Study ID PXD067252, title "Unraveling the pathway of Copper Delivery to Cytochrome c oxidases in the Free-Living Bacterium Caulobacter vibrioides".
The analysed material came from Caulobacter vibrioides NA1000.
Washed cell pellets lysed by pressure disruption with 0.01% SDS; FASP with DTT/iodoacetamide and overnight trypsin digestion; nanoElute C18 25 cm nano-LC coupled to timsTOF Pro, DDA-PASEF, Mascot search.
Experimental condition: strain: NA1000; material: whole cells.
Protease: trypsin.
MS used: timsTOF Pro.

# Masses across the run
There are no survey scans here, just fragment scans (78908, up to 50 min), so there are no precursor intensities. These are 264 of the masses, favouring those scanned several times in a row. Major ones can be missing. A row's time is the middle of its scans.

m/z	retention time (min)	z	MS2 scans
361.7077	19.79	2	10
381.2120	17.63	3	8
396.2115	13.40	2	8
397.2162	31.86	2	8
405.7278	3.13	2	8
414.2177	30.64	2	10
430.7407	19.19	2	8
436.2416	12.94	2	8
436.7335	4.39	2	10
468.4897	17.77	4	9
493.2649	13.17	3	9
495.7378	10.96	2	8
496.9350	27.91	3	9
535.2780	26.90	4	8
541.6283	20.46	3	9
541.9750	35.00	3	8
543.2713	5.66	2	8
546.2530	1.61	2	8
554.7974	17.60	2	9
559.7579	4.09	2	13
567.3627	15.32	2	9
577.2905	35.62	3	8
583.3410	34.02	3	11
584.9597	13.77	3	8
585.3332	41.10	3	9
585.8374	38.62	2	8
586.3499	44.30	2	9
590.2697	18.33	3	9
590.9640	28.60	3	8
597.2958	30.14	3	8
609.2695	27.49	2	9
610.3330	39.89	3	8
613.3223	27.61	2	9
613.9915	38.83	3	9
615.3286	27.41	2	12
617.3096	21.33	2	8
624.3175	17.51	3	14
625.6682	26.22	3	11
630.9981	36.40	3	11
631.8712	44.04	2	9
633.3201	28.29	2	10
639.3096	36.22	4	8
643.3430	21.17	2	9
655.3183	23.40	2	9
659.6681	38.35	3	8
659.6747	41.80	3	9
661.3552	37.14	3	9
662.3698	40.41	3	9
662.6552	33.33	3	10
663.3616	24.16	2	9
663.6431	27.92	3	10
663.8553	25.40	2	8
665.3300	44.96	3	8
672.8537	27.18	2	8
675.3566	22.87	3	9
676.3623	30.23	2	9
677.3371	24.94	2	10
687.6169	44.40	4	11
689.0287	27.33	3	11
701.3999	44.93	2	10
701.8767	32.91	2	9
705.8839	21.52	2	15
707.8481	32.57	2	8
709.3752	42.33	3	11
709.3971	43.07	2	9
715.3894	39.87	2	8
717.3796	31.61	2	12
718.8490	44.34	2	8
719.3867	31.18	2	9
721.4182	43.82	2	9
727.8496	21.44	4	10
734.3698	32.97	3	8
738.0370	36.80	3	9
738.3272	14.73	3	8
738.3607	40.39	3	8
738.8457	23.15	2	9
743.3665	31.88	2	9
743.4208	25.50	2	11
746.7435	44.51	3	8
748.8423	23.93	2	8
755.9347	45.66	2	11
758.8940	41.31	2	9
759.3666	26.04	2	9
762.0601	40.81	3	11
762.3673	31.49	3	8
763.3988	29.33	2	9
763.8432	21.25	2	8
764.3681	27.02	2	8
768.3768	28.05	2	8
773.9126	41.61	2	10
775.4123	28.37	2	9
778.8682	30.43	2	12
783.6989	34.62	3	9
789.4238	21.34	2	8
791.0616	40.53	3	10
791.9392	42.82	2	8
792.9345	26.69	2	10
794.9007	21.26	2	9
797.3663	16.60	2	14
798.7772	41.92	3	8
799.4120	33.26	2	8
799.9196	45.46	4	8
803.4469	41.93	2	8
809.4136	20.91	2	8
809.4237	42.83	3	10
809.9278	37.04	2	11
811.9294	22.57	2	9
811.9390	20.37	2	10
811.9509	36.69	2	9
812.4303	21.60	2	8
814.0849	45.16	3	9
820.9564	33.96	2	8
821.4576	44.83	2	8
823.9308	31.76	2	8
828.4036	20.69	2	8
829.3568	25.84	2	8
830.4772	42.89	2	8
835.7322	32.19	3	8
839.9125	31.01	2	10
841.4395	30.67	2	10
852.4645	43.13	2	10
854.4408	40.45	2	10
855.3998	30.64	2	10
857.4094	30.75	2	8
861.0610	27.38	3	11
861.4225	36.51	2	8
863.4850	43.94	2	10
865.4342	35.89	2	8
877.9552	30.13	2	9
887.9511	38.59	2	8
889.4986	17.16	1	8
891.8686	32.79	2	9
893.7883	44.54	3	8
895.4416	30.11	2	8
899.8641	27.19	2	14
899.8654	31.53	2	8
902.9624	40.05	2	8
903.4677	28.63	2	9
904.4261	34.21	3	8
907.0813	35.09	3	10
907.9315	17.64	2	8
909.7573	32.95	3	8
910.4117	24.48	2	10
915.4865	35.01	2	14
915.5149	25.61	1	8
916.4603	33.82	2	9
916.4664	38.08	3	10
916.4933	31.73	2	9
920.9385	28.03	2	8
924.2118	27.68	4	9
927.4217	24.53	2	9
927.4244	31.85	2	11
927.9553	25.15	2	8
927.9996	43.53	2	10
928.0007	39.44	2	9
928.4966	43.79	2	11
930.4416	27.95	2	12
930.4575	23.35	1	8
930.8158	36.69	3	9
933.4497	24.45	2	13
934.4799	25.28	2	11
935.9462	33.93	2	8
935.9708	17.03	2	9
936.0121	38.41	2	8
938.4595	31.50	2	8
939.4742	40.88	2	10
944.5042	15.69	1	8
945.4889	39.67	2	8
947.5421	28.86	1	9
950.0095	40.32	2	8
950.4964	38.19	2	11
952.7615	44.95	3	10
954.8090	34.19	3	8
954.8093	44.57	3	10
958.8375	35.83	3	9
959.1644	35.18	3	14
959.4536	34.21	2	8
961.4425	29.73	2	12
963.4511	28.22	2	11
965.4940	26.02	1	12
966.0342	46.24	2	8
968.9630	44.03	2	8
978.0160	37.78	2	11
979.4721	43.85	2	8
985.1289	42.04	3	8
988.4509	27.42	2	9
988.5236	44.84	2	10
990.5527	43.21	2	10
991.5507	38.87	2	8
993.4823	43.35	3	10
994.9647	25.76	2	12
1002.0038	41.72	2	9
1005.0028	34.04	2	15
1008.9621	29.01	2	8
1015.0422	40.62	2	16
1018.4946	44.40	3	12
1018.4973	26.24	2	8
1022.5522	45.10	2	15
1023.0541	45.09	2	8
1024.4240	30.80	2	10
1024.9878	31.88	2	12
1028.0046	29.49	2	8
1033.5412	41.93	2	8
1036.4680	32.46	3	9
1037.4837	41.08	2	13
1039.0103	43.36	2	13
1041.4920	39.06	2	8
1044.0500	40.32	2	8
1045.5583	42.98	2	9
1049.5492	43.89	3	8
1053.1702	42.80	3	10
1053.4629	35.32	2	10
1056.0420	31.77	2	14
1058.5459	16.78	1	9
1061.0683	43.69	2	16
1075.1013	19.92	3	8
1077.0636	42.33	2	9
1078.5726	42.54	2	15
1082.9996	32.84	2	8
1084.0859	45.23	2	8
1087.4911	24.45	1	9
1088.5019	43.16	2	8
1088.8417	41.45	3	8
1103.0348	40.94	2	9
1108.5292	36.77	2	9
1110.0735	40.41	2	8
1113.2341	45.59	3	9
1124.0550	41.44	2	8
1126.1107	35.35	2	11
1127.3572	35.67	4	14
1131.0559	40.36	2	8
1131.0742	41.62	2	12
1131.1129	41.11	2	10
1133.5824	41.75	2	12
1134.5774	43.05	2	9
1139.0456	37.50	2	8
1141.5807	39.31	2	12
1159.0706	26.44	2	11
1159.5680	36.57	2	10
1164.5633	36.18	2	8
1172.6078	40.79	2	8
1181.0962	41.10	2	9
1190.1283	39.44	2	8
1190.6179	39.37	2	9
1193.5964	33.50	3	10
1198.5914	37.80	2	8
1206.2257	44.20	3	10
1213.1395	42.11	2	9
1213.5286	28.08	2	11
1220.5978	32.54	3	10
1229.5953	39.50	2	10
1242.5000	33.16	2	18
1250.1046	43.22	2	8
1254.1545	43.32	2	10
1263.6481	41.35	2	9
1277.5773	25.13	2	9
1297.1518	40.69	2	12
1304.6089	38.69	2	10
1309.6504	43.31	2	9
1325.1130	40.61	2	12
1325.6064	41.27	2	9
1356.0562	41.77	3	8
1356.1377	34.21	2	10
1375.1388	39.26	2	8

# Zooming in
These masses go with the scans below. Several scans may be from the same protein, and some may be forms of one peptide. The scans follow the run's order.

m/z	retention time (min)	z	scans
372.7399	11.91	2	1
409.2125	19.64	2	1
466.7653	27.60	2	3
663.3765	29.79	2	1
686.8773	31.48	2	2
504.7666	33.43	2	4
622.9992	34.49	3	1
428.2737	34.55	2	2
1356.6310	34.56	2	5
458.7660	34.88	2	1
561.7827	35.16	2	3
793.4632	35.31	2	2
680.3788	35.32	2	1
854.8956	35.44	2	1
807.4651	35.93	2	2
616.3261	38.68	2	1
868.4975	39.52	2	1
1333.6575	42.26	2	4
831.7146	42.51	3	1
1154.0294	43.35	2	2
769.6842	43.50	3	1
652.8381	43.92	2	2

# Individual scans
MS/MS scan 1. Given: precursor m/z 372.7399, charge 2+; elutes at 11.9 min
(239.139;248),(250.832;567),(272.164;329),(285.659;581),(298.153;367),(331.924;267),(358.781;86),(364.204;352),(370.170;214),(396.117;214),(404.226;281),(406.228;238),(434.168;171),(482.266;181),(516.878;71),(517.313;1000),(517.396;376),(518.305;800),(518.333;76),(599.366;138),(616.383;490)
Rank 1: KVLSAAR [fairly confident, 95%]
From: RNA-binding protein, YlxR family (CCNA_00042, A0A0H3C2L2)
Fragment annotation: 517.313 y5; 616.383 y6; 404.226 y4

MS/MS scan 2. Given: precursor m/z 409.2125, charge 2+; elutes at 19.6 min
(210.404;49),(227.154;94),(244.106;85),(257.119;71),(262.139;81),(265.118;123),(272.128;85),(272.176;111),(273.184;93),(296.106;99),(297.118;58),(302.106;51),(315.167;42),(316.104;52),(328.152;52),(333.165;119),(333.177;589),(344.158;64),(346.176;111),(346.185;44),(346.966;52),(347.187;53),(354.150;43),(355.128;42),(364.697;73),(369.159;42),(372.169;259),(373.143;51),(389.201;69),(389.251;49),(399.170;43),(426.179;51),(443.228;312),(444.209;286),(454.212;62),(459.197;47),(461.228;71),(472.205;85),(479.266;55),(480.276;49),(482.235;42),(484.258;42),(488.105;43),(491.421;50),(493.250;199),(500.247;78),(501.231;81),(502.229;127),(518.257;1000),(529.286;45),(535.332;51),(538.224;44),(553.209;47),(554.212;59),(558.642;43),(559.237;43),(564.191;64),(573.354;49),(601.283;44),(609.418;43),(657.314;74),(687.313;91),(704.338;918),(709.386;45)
Rank 1: IWGQADK [confident, 99%]
From: Imidazolonepropionase related amidohydrolase (CCNA_02051, A0A0H3C8U8)
Fragment annotation: 518.257 y5; 704.338 y6; 333.177 y3; 443.228 y4-H2O; 444.209 y4-NH3; 372.169 internal WGQ; 272.176 a2; 687.313 y6-NH3; 244.106 internal WG; 262.139 y2; 501.231 y5-NH3; 500.247 y5-H2O; 461.228 y4; 344.158 y6-NH3 2+; 315.167 y3-H2O

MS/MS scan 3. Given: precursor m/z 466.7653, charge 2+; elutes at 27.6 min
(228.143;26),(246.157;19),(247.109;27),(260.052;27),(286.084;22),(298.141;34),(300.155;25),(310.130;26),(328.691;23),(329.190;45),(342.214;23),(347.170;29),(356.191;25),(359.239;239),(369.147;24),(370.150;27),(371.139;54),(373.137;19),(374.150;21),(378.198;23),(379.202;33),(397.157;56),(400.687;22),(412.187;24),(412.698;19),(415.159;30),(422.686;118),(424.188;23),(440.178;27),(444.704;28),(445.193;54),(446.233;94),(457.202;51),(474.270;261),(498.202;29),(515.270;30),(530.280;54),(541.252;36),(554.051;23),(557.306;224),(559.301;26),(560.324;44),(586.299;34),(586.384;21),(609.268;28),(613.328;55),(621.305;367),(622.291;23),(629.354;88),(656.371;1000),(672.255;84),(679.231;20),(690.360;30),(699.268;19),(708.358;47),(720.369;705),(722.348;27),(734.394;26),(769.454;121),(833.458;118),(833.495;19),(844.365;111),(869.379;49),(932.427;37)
Rank 1: VIVM(ox)DLAR [confident, 99%]
From: Peptide deformylase (def, B8GYE3)
Fragment annotation: 656.371 y6-CH4SO; 720.369 y6; 621.305 y5; 474.270 y4; 359.239 y3; 557.306 y5-CH4SO; 769.454 y7-CH4SO; 833.458 y7; 300.155 internal DLA; 342.214 y3-NH3; 246.157 y2

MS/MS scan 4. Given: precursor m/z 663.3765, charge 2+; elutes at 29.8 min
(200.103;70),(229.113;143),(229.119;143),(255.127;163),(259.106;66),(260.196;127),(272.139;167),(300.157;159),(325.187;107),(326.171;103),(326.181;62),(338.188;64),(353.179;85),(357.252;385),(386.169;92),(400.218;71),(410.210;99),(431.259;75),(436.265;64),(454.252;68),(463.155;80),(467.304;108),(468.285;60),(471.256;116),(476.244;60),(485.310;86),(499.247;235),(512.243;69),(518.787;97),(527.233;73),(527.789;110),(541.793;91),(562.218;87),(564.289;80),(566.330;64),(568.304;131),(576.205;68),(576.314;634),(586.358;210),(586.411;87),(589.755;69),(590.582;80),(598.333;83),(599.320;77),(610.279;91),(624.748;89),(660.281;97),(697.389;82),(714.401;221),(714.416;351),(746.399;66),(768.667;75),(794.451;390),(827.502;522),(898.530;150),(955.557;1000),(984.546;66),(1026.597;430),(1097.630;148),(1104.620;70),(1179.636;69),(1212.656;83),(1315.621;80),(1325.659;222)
Rank 1: LDAAGAIQTQPIK [confident, 99%]
From: Para-aminobenzoate synthetase component I (CCNA_03048, A0A0H3CAL9)
Fragment annotation: 955.557 y9; 827.502 y7; 1026.597 y10; 357.252 y3; 714.416 y6; 499.247 b6; 586.358 y5; 300.157 b3; 898.530 y8; 1097.630 y11; 229.119 b2; 260.196 y2; 471.256 a6; 410.210 b5-H2O; 485.310 y4; 353.179 b4-H2O; 1212.656 y12; 697.389 y6-NH3; 200.103 internal AAG; 1179.636 b12; 468.285 y4-NH3

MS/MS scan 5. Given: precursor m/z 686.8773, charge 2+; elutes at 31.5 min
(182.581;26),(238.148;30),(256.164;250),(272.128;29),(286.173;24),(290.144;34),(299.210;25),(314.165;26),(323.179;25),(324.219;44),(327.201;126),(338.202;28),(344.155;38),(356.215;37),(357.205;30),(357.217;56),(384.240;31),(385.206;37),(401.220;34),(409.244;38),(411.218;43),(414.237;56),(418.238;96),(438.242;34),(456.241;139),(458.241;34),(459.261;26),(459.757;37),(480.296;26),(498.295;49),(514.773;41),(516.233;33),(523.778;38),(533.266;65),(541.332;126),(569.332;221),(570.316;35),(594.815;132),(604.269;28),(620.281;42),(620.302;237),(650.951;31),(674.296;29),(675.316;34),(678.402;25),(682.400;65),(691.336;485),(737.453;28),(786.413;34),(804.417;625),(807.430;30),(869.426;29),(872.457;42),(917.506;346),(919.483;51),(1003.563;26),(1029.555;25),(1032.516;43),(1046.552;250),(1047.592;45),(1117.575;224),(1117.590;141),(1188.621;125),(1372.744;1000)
Rank 1: ALAAELLASDKDR [confident, 99%]
From: Para-aminobenzoate synthetase component I (CCNA_03048, A0A0H3CAL9)
Fragment annotation: 1372.744 prec; 804.417 y7; 691.336 y6; 917.506 y8; 1046.552 y9; 256.164 b3; 620.302 y5; 569.332 b6; 1117.590 y10; 456.241 b5; 594.815 y11 2+; 541.332 a6; 327.201 b4; 1188.621 y11; 418.238 y3; 533.266 y4; 682.400 b7; 514.773 y9-H2O 2+; 523.778 y9 2+; 356.215 internal ELL; 385.206 internal LAAE; 290.144 y2; 786.413 y7-H2O; 401.220 y3-NH3; 438.242 b5-H2O; 516.233 y4-NH3; 459.261 y8 2+; 299.210 a4

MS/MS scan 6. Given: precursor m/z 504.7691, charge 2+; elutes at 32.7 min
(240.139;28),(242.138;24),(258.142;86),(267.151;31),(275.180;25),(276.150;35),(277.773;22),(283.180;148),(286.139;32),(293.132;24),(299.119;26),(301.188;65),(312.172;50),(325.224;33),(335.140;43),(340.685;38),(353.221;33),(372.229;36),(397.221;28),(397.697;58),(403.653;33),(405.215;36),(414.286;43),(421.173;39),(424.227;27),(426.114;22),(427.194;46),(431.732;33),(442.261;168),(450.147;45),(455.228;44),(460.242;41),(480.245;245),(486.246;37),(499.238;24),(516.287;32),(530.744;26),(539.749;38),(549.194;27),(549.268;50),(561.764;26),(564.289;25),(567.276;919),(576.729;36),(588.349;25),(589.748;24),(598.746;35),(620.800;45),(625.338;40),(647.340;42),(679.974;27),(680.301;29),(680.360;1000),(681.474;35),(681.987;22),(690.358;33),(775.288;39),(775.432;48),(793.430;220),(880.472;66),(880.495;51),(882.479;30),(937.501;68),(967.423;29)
Rank 1: AGSIISGFEK [confident, 99%]
From: RNA-binding protein, YlxR family (CCNA_00042, A0A0H3C2L2)
Fragment annotation: 680.360 y6; 567.276 y5; 480.245 y4; 793.430 y7; 442.261 b5; 258.142 y2-H2O; 937.501 y9; 880.472 y8; 549.268 y5-H2O; 775.432 y7-H2O; 460.242 y9-H2O 2+; 421.173 internal SGFE; 340.685 y6 2+; 405.215 y3-H2O; 431.732 y8-H2O 2+; 397.221 y7 2+

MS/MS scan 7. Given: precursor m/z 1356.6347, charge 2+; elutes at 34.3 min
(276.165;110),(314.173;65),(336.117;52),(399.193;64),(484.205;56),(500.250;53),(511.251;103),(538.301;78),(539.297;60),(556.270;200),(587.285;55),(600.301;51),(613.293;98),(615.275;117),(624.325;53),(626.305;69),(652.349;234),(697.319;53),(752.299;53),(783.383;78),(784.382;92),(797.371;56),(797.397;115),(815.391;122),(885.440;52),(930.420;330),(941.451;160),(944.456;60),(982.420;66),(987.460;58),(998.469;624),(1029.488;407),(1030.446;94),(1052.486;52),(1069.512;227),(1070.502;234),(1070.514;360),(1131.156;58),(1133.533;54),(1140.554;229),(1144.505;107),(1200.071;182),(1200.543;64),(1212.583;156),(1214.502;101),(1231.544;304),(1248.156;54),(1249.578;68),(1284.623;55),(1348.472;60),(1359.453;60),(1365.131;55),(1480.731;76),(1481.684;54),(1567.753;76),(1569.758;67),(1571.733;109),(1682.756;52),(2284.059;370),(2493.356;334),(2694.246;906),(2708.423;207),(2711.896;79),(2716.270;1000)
Rank 1: no peptide assigned
A peptide near this m/z would explain some peaks: VDVNQGTTDVDSPTAAAAGGTMNYVTR/2 at m/z 1356.13, with 276.165 y2; 314.173 b3; 538.301 y4; 556.270 b5; 613.293 b6; 783.383 y6; 815.391 b8; 930.420 b9; 941.451 y8; 998.469 y9; 1029.488 b10; 1069.512 y10; 1140.554 y11; 1144.505 b11; 1231.544 b12; 1567.753 y16; 2284.059 y23

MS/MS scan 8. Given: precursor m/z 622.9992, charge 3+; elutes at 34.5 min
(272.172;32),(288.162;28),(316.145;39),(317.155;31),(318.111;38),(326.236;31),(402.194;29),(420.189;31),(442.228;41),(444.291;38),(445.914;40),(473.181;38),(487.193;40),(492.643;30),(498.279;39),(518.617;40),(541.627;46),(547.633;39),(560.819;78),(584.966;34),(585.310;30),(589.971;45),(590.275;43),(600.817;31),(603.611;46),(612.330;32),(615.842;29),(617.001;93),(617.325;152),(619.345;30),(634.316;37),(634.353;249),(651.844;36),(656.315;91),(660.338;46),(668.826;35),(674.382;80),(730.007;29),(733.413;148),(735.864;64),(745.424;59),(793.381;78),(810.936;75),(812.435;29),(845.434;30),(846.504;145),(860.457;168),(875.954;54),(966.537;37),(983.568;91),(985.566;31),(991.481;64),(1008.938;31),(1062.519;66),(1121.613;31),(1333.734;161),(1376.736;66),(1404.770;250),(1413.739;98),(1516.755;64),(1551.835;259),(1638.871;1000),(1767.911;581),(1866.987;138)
Rank 1: VESFANVHHLVSTVTAR [confident, 99%]
From: Para-aminobenzoate synthetase component I (CCNA_03048, A0A0H3CAL9)
Fragment annotation: 1638.871 y15; 1767.911 y16; 1551.835 y14; 1404.770 y13; 634.353 y6; 1333.734 y12; 617.325 b11 2+; 733.413 y7; 846.504 y8; 1866.987 prec; 617.001 prec-H2O 3+; 983.568 y9; 560.819 y10 2+; 810.936 y15-H2O 2+; 875.954 y16-NH3 2+; 966.537 y9-NH3; 420.189 internal SFAN

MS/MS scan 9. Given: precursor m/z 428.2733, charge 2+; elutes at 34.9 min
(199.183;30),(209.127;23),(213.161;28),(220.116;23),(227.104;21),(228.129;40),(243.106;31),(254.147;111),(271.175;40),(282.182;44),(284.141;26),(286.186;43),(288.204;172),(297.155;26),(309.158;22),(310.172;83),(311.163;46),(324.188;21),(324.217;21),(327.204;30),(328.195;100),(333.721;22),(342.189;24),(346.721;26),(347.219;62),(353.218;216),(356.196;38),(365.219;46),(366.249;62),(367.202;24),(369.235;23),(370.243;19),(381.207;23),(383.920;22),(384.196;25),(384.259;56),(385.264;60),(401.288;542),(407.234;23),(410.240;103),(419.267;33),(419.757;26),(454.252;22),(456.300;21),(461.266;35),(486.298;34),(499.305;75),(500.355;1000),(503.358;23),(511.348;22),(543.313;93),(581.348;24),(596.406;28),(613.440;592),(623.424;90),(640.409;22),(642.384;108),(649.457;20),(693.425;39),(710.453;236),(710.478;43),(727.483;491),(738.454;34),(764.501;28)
Rank 1: GANLVLLR [leaning, 70%] or GANLVLIR [doubtful, 30%]
I/L variants: identical fragment masses.
From: Imidazolonepropionase related amidohydrolase (CCNA_02051, A0A0H3C8U8)
Fragment annotation (first sequence): 500.355 y4; 613.440 y5; 401.288 y3; 727.483 y6; 710.453 y6-NH3; 288.204 y2; 384.259 y3-NH3; 271.175 y2-NH3; 356.196 b4; 419.267 prec-H2O 2+; 243.106 b3; 327.204 internal NLV; 213.161 internal LV; 419.757 prec-NH3 2+

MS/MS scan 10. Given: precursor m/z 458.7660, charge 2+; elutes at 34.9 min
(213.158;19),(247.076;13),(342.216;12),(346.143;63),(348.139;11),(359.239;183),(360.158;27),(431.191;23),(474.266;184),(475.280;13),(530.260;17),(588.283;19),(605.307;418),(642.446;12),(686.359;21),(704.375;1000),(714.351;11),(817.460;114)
Relative to scan 3, the neutral mass is about 16.00 Da lighter. Recurring here: that scan's y3 and y4. Shifted by that mass: that scan's y5 to 605.307, y6 to 704.375, y7 to 817.460.
Rank 1: VIVMDLAR [confident, 99%]
From: Peptide deformylase (def, B8GYE3)
Fragment annotation: 704.375 y6; 605.307 y5; 474.266 y4; 359.239 y3; 817.460 y7; 346.143 internal VMD; 360.158 internal MDL; 686.359 y6-H2O; 213.158 b2; 588.283 y5-NH3; 247.076 internal MD; 342.216 y3-NH3

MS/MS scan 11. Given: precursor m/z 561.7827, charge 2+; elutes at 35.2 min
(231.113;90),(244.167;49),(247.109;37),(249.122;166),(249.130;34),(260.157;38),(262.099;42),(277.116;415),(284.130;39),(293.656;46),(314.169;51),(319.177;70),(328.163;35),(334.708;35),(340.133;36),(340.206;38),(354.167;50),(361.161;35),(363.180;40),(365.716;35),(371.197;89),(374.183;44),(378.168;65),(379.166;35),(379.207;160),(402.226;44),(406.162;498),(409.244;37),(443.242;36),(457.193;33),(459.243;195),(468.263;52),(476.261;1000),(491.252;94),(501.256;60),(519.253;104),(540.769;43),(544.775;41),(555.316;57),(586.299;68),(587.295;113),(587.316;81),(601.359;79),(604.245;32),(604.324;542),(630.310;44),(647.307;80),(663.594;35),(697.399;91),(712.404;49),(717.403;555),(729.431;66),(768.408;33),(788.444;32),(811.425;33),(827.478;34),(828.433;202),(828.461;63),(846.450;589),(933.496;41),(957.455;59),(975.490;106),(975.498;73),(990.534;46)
Rank 1: FEELQPFGR [confident, 99%]
From: Ring hydroxylating dioxygenase, alpha-subunit (CCNA_03222, A0A0H3CB50)
Fragment annotation: 476.261 y4; 846.450 y7; 717.403 y6; 604.324 y5; 406.162 b3; 277.116 b2; 828.433 y7-H2O; 459.243 y4-NH3; 249.122 a2; 379.207 y3; 587.295 y5-NH3; 975.490 y8; 519.253 b4; 491.252 a4; 647.307 b5; 378.168 a3

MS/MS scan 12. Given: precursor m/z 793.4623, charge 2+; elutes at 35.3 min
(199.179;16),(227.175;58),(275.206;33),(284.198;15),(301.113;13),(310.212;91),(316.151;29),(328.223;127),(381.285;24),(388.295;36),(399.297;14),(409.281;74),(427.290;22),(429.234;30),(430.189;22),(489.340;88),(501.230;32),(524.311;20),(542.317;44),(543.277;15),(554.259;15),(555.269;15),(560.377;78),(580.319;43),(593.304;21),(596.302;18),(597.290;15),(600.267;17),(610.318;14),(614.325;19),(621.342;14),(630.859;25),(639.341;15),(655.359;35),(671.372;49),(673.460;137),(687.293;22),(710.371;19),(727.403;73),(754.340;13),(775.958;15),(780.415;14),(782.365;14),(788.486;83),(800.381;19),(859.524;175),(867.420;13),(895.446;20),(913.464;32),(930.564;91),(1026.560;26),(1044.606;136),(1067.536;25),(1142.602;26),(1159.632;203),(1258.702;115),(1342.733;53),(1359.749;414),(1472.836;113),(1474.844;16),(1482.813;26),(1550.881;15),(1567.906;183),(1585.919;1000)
Rank 1: ILTVDNAADLATLKK [confident, 99%]
From: Peptide deformylase (def, B8GYE3)
Fragment annotation: 1585.919 prec; 1359.749 y13; 1159.632 y11; 859.524 y8; 673.460 y6; 1044.606 y10; 328.223 b3; 1258.702 y12; 1472.836 y14; 930.564 y9; 310.212 b3-H2O; 489.340 y4; 788.486 y7; 560.377 y5; 409.281 b4-H2O; 727.403 b7; 227.175 b2; 1342.733 y13-NH3; 671.372 y13-H2O 2+; 542.317 b5; 580.319 y11 2+; 388.295 y3; 275.206 y2; 913.464 b9; 429.234 internal LTVD; 316.151 internal TVD; 1142.602 y11-NH3; 427.290 b4; 524.311 b5-H2O; 895.446 b9-H2O; 710.371 b7-NH3; 199.179 a2; 639.341 b6-NH3; 399.297 a4; 621.342 y12-NH3 2+; 301.113 internal DNA

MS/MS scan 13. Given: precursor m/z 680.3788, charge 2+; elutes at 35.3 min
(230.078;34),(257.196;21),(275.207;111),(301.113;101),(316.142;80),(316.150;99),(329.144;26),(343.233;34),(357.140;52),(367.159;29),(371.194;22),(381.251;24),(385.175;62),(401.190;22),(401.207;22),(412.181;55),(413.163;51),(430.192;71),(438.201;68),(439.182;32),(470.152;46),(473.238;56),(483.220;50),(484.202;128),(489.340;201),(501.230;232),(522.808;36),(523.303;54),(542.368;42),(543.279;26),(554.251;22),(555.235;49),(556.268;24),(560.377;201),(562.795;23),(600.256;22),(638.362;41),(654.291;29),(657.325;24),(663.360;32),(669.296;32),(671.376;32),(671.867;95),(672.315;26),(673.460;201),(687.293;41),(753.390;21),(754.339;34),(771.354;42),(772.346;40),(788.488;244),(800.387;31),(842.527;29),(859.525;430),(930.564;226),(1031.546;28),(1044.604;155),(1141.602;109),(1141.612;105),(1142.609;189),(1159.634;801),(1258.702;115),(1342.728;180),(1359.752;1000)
Compared with scan 12, this peptide measures about 226.17 Da lighter. The peaks in common include scan 12's y5, y6, y7, y8, y9, y10, y11 and y12. Moved by the same mass: scan 12's b5 to 316.150 (b3 here), b7 to 501.230 (b5 here), b9 to 687.293 (b7 here).
Rank 1: TVDNAADLATLKK [confident, 99%]
From: Peptide deformylase (def, B8GYE3)
Fragment annotation: 1359.752 prec; 1159.634 y11; 859.525 y8; 788.488 y7; 501.230 b5; 930.564 y9; 489.340 y4; 560.377 y5; 673.460 y6; 1142.609 y11-NH3; 1044.604 y10; 484.202 b5-NH3; 1258.702 y12; 275.207 y2; 1141.612 y11-H2O; 301.113 internal DNA; 316.150 b3; 671.867 prec-NH3 2+; 430.192 b4; 473.238 a5; 412.181 b4-H2O; 413.163 b4-NH3; 483.220 b5-H2O; 555.235 b6-NH3; 542.368 y5-H2O; 687.293 b7; 522.808 y10 2+; 230.078 internal DN; 343.233 internal TLK; 671.376 prec-H2O 2+; 800.387 b8; 329.144 internal VDN; 371.194 internal AADL; 401.207 internal DLAT; 554.251 b6-H2O; 257.196 y2-H2O

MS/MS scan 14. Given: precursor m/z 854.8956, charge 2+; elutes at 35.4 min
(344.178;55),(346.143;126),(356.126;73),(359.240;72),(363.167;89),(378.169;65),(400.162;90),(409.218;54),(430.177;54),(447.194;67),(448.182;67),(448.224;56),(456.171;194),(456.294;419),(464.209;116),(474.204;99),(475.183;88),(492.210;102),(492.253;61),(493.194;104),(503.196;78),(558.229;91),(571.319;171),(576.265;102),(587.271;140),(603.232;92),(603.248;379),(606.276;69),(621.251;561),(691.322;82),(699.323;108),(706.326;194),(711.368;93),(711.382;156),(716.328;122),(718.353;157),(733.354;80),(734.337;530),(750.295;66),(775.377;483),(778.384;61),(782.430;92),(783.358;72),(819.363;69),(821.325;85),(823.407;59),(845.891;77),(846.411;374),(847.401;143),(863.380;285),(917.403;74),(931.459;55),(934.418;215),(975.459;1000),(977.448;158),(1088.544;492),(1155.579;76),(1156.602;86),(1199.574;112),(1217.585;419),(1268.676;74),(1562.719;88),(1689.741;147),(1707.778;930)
Rank 1: GADFTEIEAGM(ox)DPALR [confident, 99%]
From: Glutaredoxin (CCNA_00872, A0A0H3C4T7)
Fragment annotation: 975.459 y9; 621.251 b6; 734.337 b7; 1088.544 y10; 775.377 y7; 456.294 y4; 1217.585 y11; 603.248 b6-H2O; 846.411 y8; 863.380 b8; 934.418 b9; 571.319 y5; 718.353 y6; 711.382 y7-CH4SO; 716.328 b7-H2O; 1199.574 y11-H2O; 493.194 internal DFTE; 492.210 b5; 474.204 b5-H2O; 1562.719 y14-H2O; 733.354 y13 2+; 845.891 prec-H2O 2+; 359.240 y3; 378.169 internal FTE

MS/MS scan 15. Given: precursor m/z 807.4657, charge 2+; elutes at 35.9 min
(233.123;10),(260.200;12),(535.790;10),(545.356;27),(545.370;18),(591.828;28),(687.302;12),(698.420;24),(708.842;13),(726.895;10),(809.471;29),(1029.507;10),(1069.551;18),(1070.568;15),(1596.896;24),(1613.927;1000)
Rank 1: RILTVDNAADLATLK [fairly confident, 90%]
From: Peptide deformylase (def, B8GYE3)
Fragment annotation: 1613.927 prec; 591.828 b11 2+; 698.420 b6; 545.370 y5; 1069.551 b10; 260.200 y2

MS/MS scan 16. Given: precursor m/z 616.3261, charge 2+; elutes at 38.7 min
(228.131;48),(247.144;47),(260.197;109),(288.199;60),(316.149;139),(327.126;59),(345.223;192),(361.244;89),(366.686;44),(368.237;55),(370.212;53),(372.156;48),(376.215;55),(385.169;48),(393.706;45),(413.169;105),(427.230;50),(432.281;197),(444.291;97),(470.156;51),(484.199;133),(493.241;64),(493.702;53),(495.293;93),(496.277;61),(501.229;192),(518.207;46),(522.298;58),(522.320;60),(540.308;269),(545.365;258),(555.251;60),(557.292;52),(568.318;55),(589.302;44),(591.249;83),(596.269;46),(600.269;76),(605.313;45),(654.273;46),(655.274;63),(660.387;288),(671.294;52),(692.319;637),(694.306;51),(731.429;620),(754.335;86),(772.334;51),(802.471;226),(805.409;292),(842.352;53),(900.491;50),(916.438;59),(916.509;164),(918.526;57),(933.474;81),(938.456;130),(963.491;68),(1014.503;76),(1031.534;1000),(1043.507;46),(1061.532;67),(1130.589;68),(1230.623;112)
Against scan 13, the neutral mass is about 128.11 Da lighter. The peaks in common include scan 13's b3 and b5. Moved by the same mass: scan 13's y4 to 361.244 (y3 here), y5 to 432.281 (y4 here), y6 to 545.365 (y5 here), y7 to 660.387 (y6 here), y8 to 731.429 (y7 here).
Rank 1: TVDNAADLATLK [fairly confident, 90%]
From: Peptide deformylase (def, B8GYE3)
Fragment annotation: 1031.534 y10; 731.429 y7; 660.387 y6; 545.365 y5; 802.471 y8; 432.281 y4; 501.229 b5; 916.509 y9; 316.149 b3; 484.199 b5-NH3; 260.197 y2; 413.169 b4-NH3; 361.244 y3; 1014.503 y10-NH3; 557.292 y11-NH3 2+

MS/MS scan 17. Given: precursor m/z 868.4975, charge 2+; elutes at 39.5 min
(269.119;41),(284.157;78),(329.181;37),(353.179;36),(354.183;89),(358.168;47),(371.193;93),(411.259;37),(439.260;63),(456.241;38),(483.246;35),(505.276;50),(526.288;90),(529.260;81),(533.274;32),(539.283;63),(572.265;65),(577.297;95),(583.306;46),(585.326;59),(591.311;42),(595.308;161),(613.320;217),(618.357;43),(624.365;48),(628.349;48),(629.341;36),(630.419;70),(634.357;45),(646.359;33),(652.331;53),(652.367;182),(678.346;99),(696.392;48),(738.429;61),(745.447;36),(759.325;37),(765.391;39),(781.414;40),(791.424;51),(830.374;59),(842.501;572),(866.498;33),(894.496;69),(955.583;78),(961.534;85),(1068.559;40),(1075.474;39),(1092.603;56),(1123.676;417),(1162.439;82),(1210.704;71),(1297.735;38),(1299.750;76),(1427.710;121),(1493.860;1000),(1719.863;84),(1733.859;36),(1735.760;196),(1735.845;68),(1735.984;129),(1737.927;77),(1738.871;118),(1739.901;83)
Rank 1: LEPVSSPAIPN(deam)GTLVIK [confident, 99%]
From: Imidazolonepropionase related amidohydrolase (CCNA_02051, A0A0H3C8U8)
Fragment annotation: 1493.860 y15; 842.501 y8; 1123.676 y11; 613.320 b6; 595.308 b6-H2O; 1735.984 prec; 371.193 internal PVSS; 526.288 b5; 955.583 y9; 1210.704 y12; 630.419 y6; 894.496 b9; 539.283 internal PVSSPA; 439.260 b4; 738.429 y15-H2O 2+; 585.326 a6; 583.306 internal PN(deam)GTLV; 781.414 b8; 1297.735 y13; 411.259 a4; 745.447 y7; 866.498 a9

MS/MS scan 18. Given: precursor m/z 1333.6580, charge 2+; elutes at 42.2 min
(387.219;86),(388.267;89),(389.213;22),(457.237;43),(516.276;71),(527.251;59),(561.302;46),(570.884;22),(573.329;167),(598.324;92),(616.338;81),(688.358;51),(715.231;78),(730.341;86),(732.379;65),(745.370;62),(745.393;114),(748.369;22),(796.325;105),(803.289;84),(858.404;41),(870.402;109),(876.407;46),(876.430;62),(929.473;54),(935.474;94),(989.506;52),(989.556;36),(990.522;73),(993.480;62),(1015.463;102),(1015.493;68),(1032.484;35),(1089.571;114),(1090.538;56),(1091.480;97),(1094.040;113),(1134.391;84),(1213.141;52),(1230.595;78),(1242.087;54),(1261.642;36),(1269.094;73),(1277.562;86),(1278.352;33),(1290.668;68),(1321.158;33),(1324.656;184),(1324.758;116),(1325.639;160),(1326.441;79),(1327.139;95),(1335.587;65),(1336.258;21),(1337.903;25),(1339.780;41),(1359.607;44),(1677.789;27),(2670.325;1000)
Rank 1: LAETTVDGTSGGGMVTVTLMGN(deam)GELVR [fairly confident, 90%]
From: Nucleoid-associated protein CCNA_00269 (CCNA_00269, B8GYD9)
Fragment annotation: 1324.656 prec-H2O 2+; 573.329 y5; 745.393 y7; 1277.562 b14; 516.276 b5; 1290.668 y12; 876.430 y8; 1090.538 y10; 989.506 y9; 688.358 y6; 858.404 y8-H2O; 1032.484 b11; 1677.789 b18

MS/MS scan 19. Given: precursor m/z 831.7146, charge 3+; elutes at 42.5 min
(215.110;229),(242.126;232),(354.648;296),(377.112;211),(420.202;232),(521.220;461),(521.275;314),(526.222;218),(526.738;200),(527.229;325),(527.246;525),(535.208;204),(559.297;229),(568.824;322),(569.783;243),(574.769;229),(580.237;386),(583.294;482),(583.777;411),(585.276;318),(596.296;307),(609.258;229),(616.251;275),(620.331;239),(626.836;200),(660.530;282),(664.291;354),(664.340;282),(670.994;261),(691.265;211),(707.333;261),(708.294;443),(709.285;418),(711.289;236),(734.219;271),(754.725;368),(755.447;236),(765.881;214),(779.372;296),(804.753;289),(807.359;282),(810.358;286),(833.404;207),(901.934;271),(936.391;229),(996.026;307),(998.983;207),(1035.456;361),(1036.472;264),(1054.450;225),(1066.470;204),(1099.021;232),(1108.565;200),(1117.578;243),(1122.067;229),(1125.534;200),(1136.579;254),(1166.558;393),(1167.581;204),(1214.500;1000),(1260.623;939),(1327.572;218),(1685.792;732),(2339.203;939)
Rank 1: unidentified
A peptide near this m/z would explain some peaks: QLC(cam)DEHGVLLIYDEVQC(cam)GMGR/3 at m/z 831.38, with 420.202 y4; 580.237 y5; 708.294 y6; 807.359 y7; 1214.500 y10; 1327.572 y11; 1685.792 b14

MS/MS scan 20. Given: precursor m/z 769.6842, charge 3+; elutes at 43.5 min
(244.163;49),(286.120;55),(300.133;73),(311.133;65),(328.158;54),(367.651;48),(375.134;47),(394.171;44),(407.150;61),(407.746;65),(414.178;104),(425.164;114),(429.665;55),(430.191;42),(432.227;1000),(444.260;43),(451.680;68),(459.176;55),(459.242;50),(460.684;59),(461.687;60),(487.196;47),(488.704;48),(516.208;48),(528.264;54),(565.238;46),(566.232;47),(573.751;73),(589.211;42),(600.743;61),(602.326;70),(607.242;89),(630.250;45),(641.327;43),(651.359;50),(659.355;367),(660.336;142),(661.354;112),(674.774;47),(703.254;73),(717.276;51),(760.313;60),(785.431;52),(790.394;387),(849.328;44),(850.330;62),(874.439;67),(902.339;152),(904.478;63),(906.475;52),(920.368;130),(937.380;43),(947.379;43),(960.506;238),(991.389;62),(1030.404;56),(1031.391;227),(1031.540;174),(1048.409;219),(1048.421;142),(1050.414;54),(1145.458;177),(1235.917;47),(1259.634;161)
Rank 1: QAQMM(ox)QDAAGPMAGLMGGLPGMK [tentative, 55%] or QAQM(ox)MQDAAGPMAGLMGGLPGMK [tentative, 40%]
These differ only in where the modification sits.
From: Nucleoid-associated protein CCNA_00269 (CCNA_00269, B8GYD9)
Fragment annotation (first sequence): 432.227 y4; 790.394 y8; 659.355 y7; 960.506 y10; 1031.391 b10-NH3; 1145.458 b11; 1031.540 y11; 1259.634 y13; 902.339 b8-H2O; 1048.421 b10; 920.368 b8; 602.326 y6; 311.133 b3-NH3; 991.389 b9; 1030.404 b10-H2O; 286.120 internal GPM; 328.158 b3; 717.276 b6-NH3; 849.328 b7; 589.211 b5-NH3

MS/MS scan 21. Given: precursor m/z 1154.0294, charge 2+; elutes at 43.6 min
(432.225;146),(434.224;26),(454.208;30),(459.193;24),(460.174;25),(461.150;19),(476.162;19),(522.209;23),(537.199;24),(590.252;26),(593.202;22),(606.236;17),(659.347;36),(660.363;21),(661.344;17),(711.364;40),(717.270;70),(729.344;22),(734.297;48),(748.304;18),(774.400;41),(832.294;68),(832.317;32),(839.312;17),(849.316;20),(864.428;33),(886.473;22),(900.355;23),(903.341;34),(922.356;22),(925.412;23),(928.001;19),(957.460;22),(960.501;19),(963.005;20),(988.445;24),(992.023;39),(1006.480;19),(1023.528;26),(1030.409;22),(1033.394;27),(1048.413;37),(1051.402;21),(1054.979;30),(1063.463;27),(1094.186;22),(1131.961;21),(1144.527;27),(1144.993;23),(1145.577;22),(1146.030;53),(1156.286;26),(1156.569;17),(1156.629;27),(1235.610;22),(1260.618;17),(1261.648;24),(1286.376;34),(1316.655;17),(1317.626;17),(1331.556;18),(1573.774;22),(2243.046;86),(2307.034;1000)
Rank 1: QAQMM(ox)QDAAGPMAGLMGGLPGMK [tentative, 55%] or QAQM(ox)MQDAAGPMAGLMGGLPGMK [doubtful, 35%]
These differ only in where the modification sits.
From: Nucleoid-associated protein CCNA_00269 (CCNA_00269, B8GYD9)
Fragment annotation (first sequence): 2307.034 prec; 432.225 y4; 717.270 b6-NH3; 832.294 b7-NH3; 734.297 b6; 1048.413 b10; 659.347 y7; 903.341 b8-NH3; 459.193 b4; 1030.409 b10-H2O; 1573.774 y17; 849.316 b7; 960.501 y10; 606.236 b5; 1316.655 y14

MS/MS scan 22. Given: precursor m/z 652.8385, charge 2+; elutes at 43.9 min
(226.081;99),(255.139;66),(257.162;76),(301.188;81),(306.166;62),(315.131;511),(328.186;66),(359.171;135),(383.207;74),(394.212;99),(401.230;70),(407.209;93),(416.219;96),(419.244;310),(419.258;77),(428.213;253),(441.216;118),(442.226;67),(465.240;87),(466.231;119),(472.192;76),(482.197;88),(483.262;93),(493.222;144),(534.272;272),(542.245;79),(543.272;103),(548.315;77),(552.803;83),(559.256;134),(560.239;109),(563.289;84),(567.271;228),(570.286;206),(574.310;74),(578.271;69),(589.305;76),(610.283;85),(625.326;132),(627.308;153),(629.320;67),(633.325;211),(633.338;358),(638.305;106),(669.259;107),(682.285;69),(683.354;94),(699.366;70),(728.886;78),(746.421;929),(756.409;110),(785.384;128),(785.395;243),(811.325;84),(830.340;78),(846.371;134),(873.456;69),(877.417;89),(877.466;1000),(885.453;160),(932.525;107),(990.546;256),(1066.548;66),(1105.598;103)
Rank 1: AENLMIVDLMR [confident, 99%]
From: Para-aminobenzoate synthetase component I (CCNA_03048, A0A0H3CAL9)
Fragment annotation: 877.466 y7; 746.421 y6; 315.131 b3; 633.338 y5; 419.244 y3; 534.272 y4; 990.546 y8; 428.213 b4; 559.256 b5; 552.803 y9 2+; 328.186 internal IVD

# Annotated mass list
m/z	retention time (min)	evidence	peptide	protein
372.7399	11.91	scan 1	KVLSAAR	RNA-binding protein, YlxR family (A0A0H3C2L2)
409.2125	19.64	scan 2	IWGQADK	Imidazolonepropionase related amidohydrolase (A0A0H3C8U8)
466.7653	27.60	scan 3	VIVM(ox)DLAR	def
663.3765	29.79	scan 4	LDAAGAIQTQPIK	Para-aminobenzoate synthetase component I (A0A0H3CAL9)
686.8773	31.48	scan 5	ALAAELLASDKDR	Para-aminobenzoate synthetase component I (A0A0H3CAL9)
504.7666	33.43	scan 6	AGSIISGFEK	RNA-binding protein, YlxR family (A0A0H3C2L2)
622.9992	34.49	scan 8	VESFANVHHLVSTVTAR	Para-aminobenzoate synthetase component I (A0A0H3CAL9)
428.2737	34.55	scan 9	GANLVLLR (I or L uncertain)	Imidazolonepropionase related amidohydrolase (A0A0H3C8U8)
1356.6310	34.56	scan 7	unknown	-
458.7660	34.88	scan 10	VIVMDLAR	def
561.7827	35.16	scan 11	FEELQPFGR	Ring hydroxylating dioxygenase, alpha-subunit (A0A0H3CB50)
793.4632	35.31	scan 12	ILTVDNAADLATLKK	def
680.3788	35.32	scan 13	TVDNAADLATLKK	def
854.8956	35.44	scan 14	GADFTEIEAGM(ox)DPALR	Glutaredoxin (A0A0H3C4T7)
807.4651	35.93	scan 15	RILTVDNAADLATLK	def
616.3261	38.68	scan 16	TVDNAADLATLK	def
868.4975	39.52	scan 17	LEPVSSPAIPN(deam)GTLVIK	Imidazolonepropionase related amidohydrolase (A0A0H3C8U8)
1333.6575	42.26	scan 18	LAETTVDGTSGGGMVTVTLMGN(deam)GELVR	CCNA_00269
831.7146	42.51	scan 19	unknown	-
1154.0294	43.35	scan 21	QAQMM(ox)QDAAGPMAGLMGGLPGMK (site uncertain)	CCNA_00269
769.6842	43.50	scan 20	QAQMM(ox)QDAAGPMAGLMGGLPGMK (site uncertain)	CCNA_00269
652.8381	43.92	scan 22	AENLMIVDLMR	Para-aminobenzoate synthetase component I (A0A0H3CAL9)

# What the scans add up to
- Scans 1 and 6: 2 peptides of RNA-binding protein, YlxR family (CCNA_00042, A0A0H3C2L2). These scans cover residues 109-118 and 144-150 of its 216 residues.
- Scans 2, 9 and 17: 3 peptides of Imidazolonepropionase related amidohydrolase (CCNA_02051, A0A0H3C8U8). These scans cover residues 30-46, 211-218 and 382-388 of its 450 residues.
- Scans 3, 10, 12, 13, 15 and 16: 5 peptides of Peptide deformylase (def, B8GYE3). These scans cover residues 5-20 and 62-69 of its 173 residues.
- Scans 4, 5, 8 and 22: 4 peptides of Para-aminobenzoate synthetase component I (CCNA_03048, A0A0H3CAL9). These scans cover residues 330-342, 356-379 and 399-415 of its 524 residues.
- Scans 18, 20 and 21: 2 peptides of Nucleoid-associated protein CCNA_00269 (CCNA_00269, B8GYD9). These scans cover residues 25-51 and 86-108 of its 109 residues.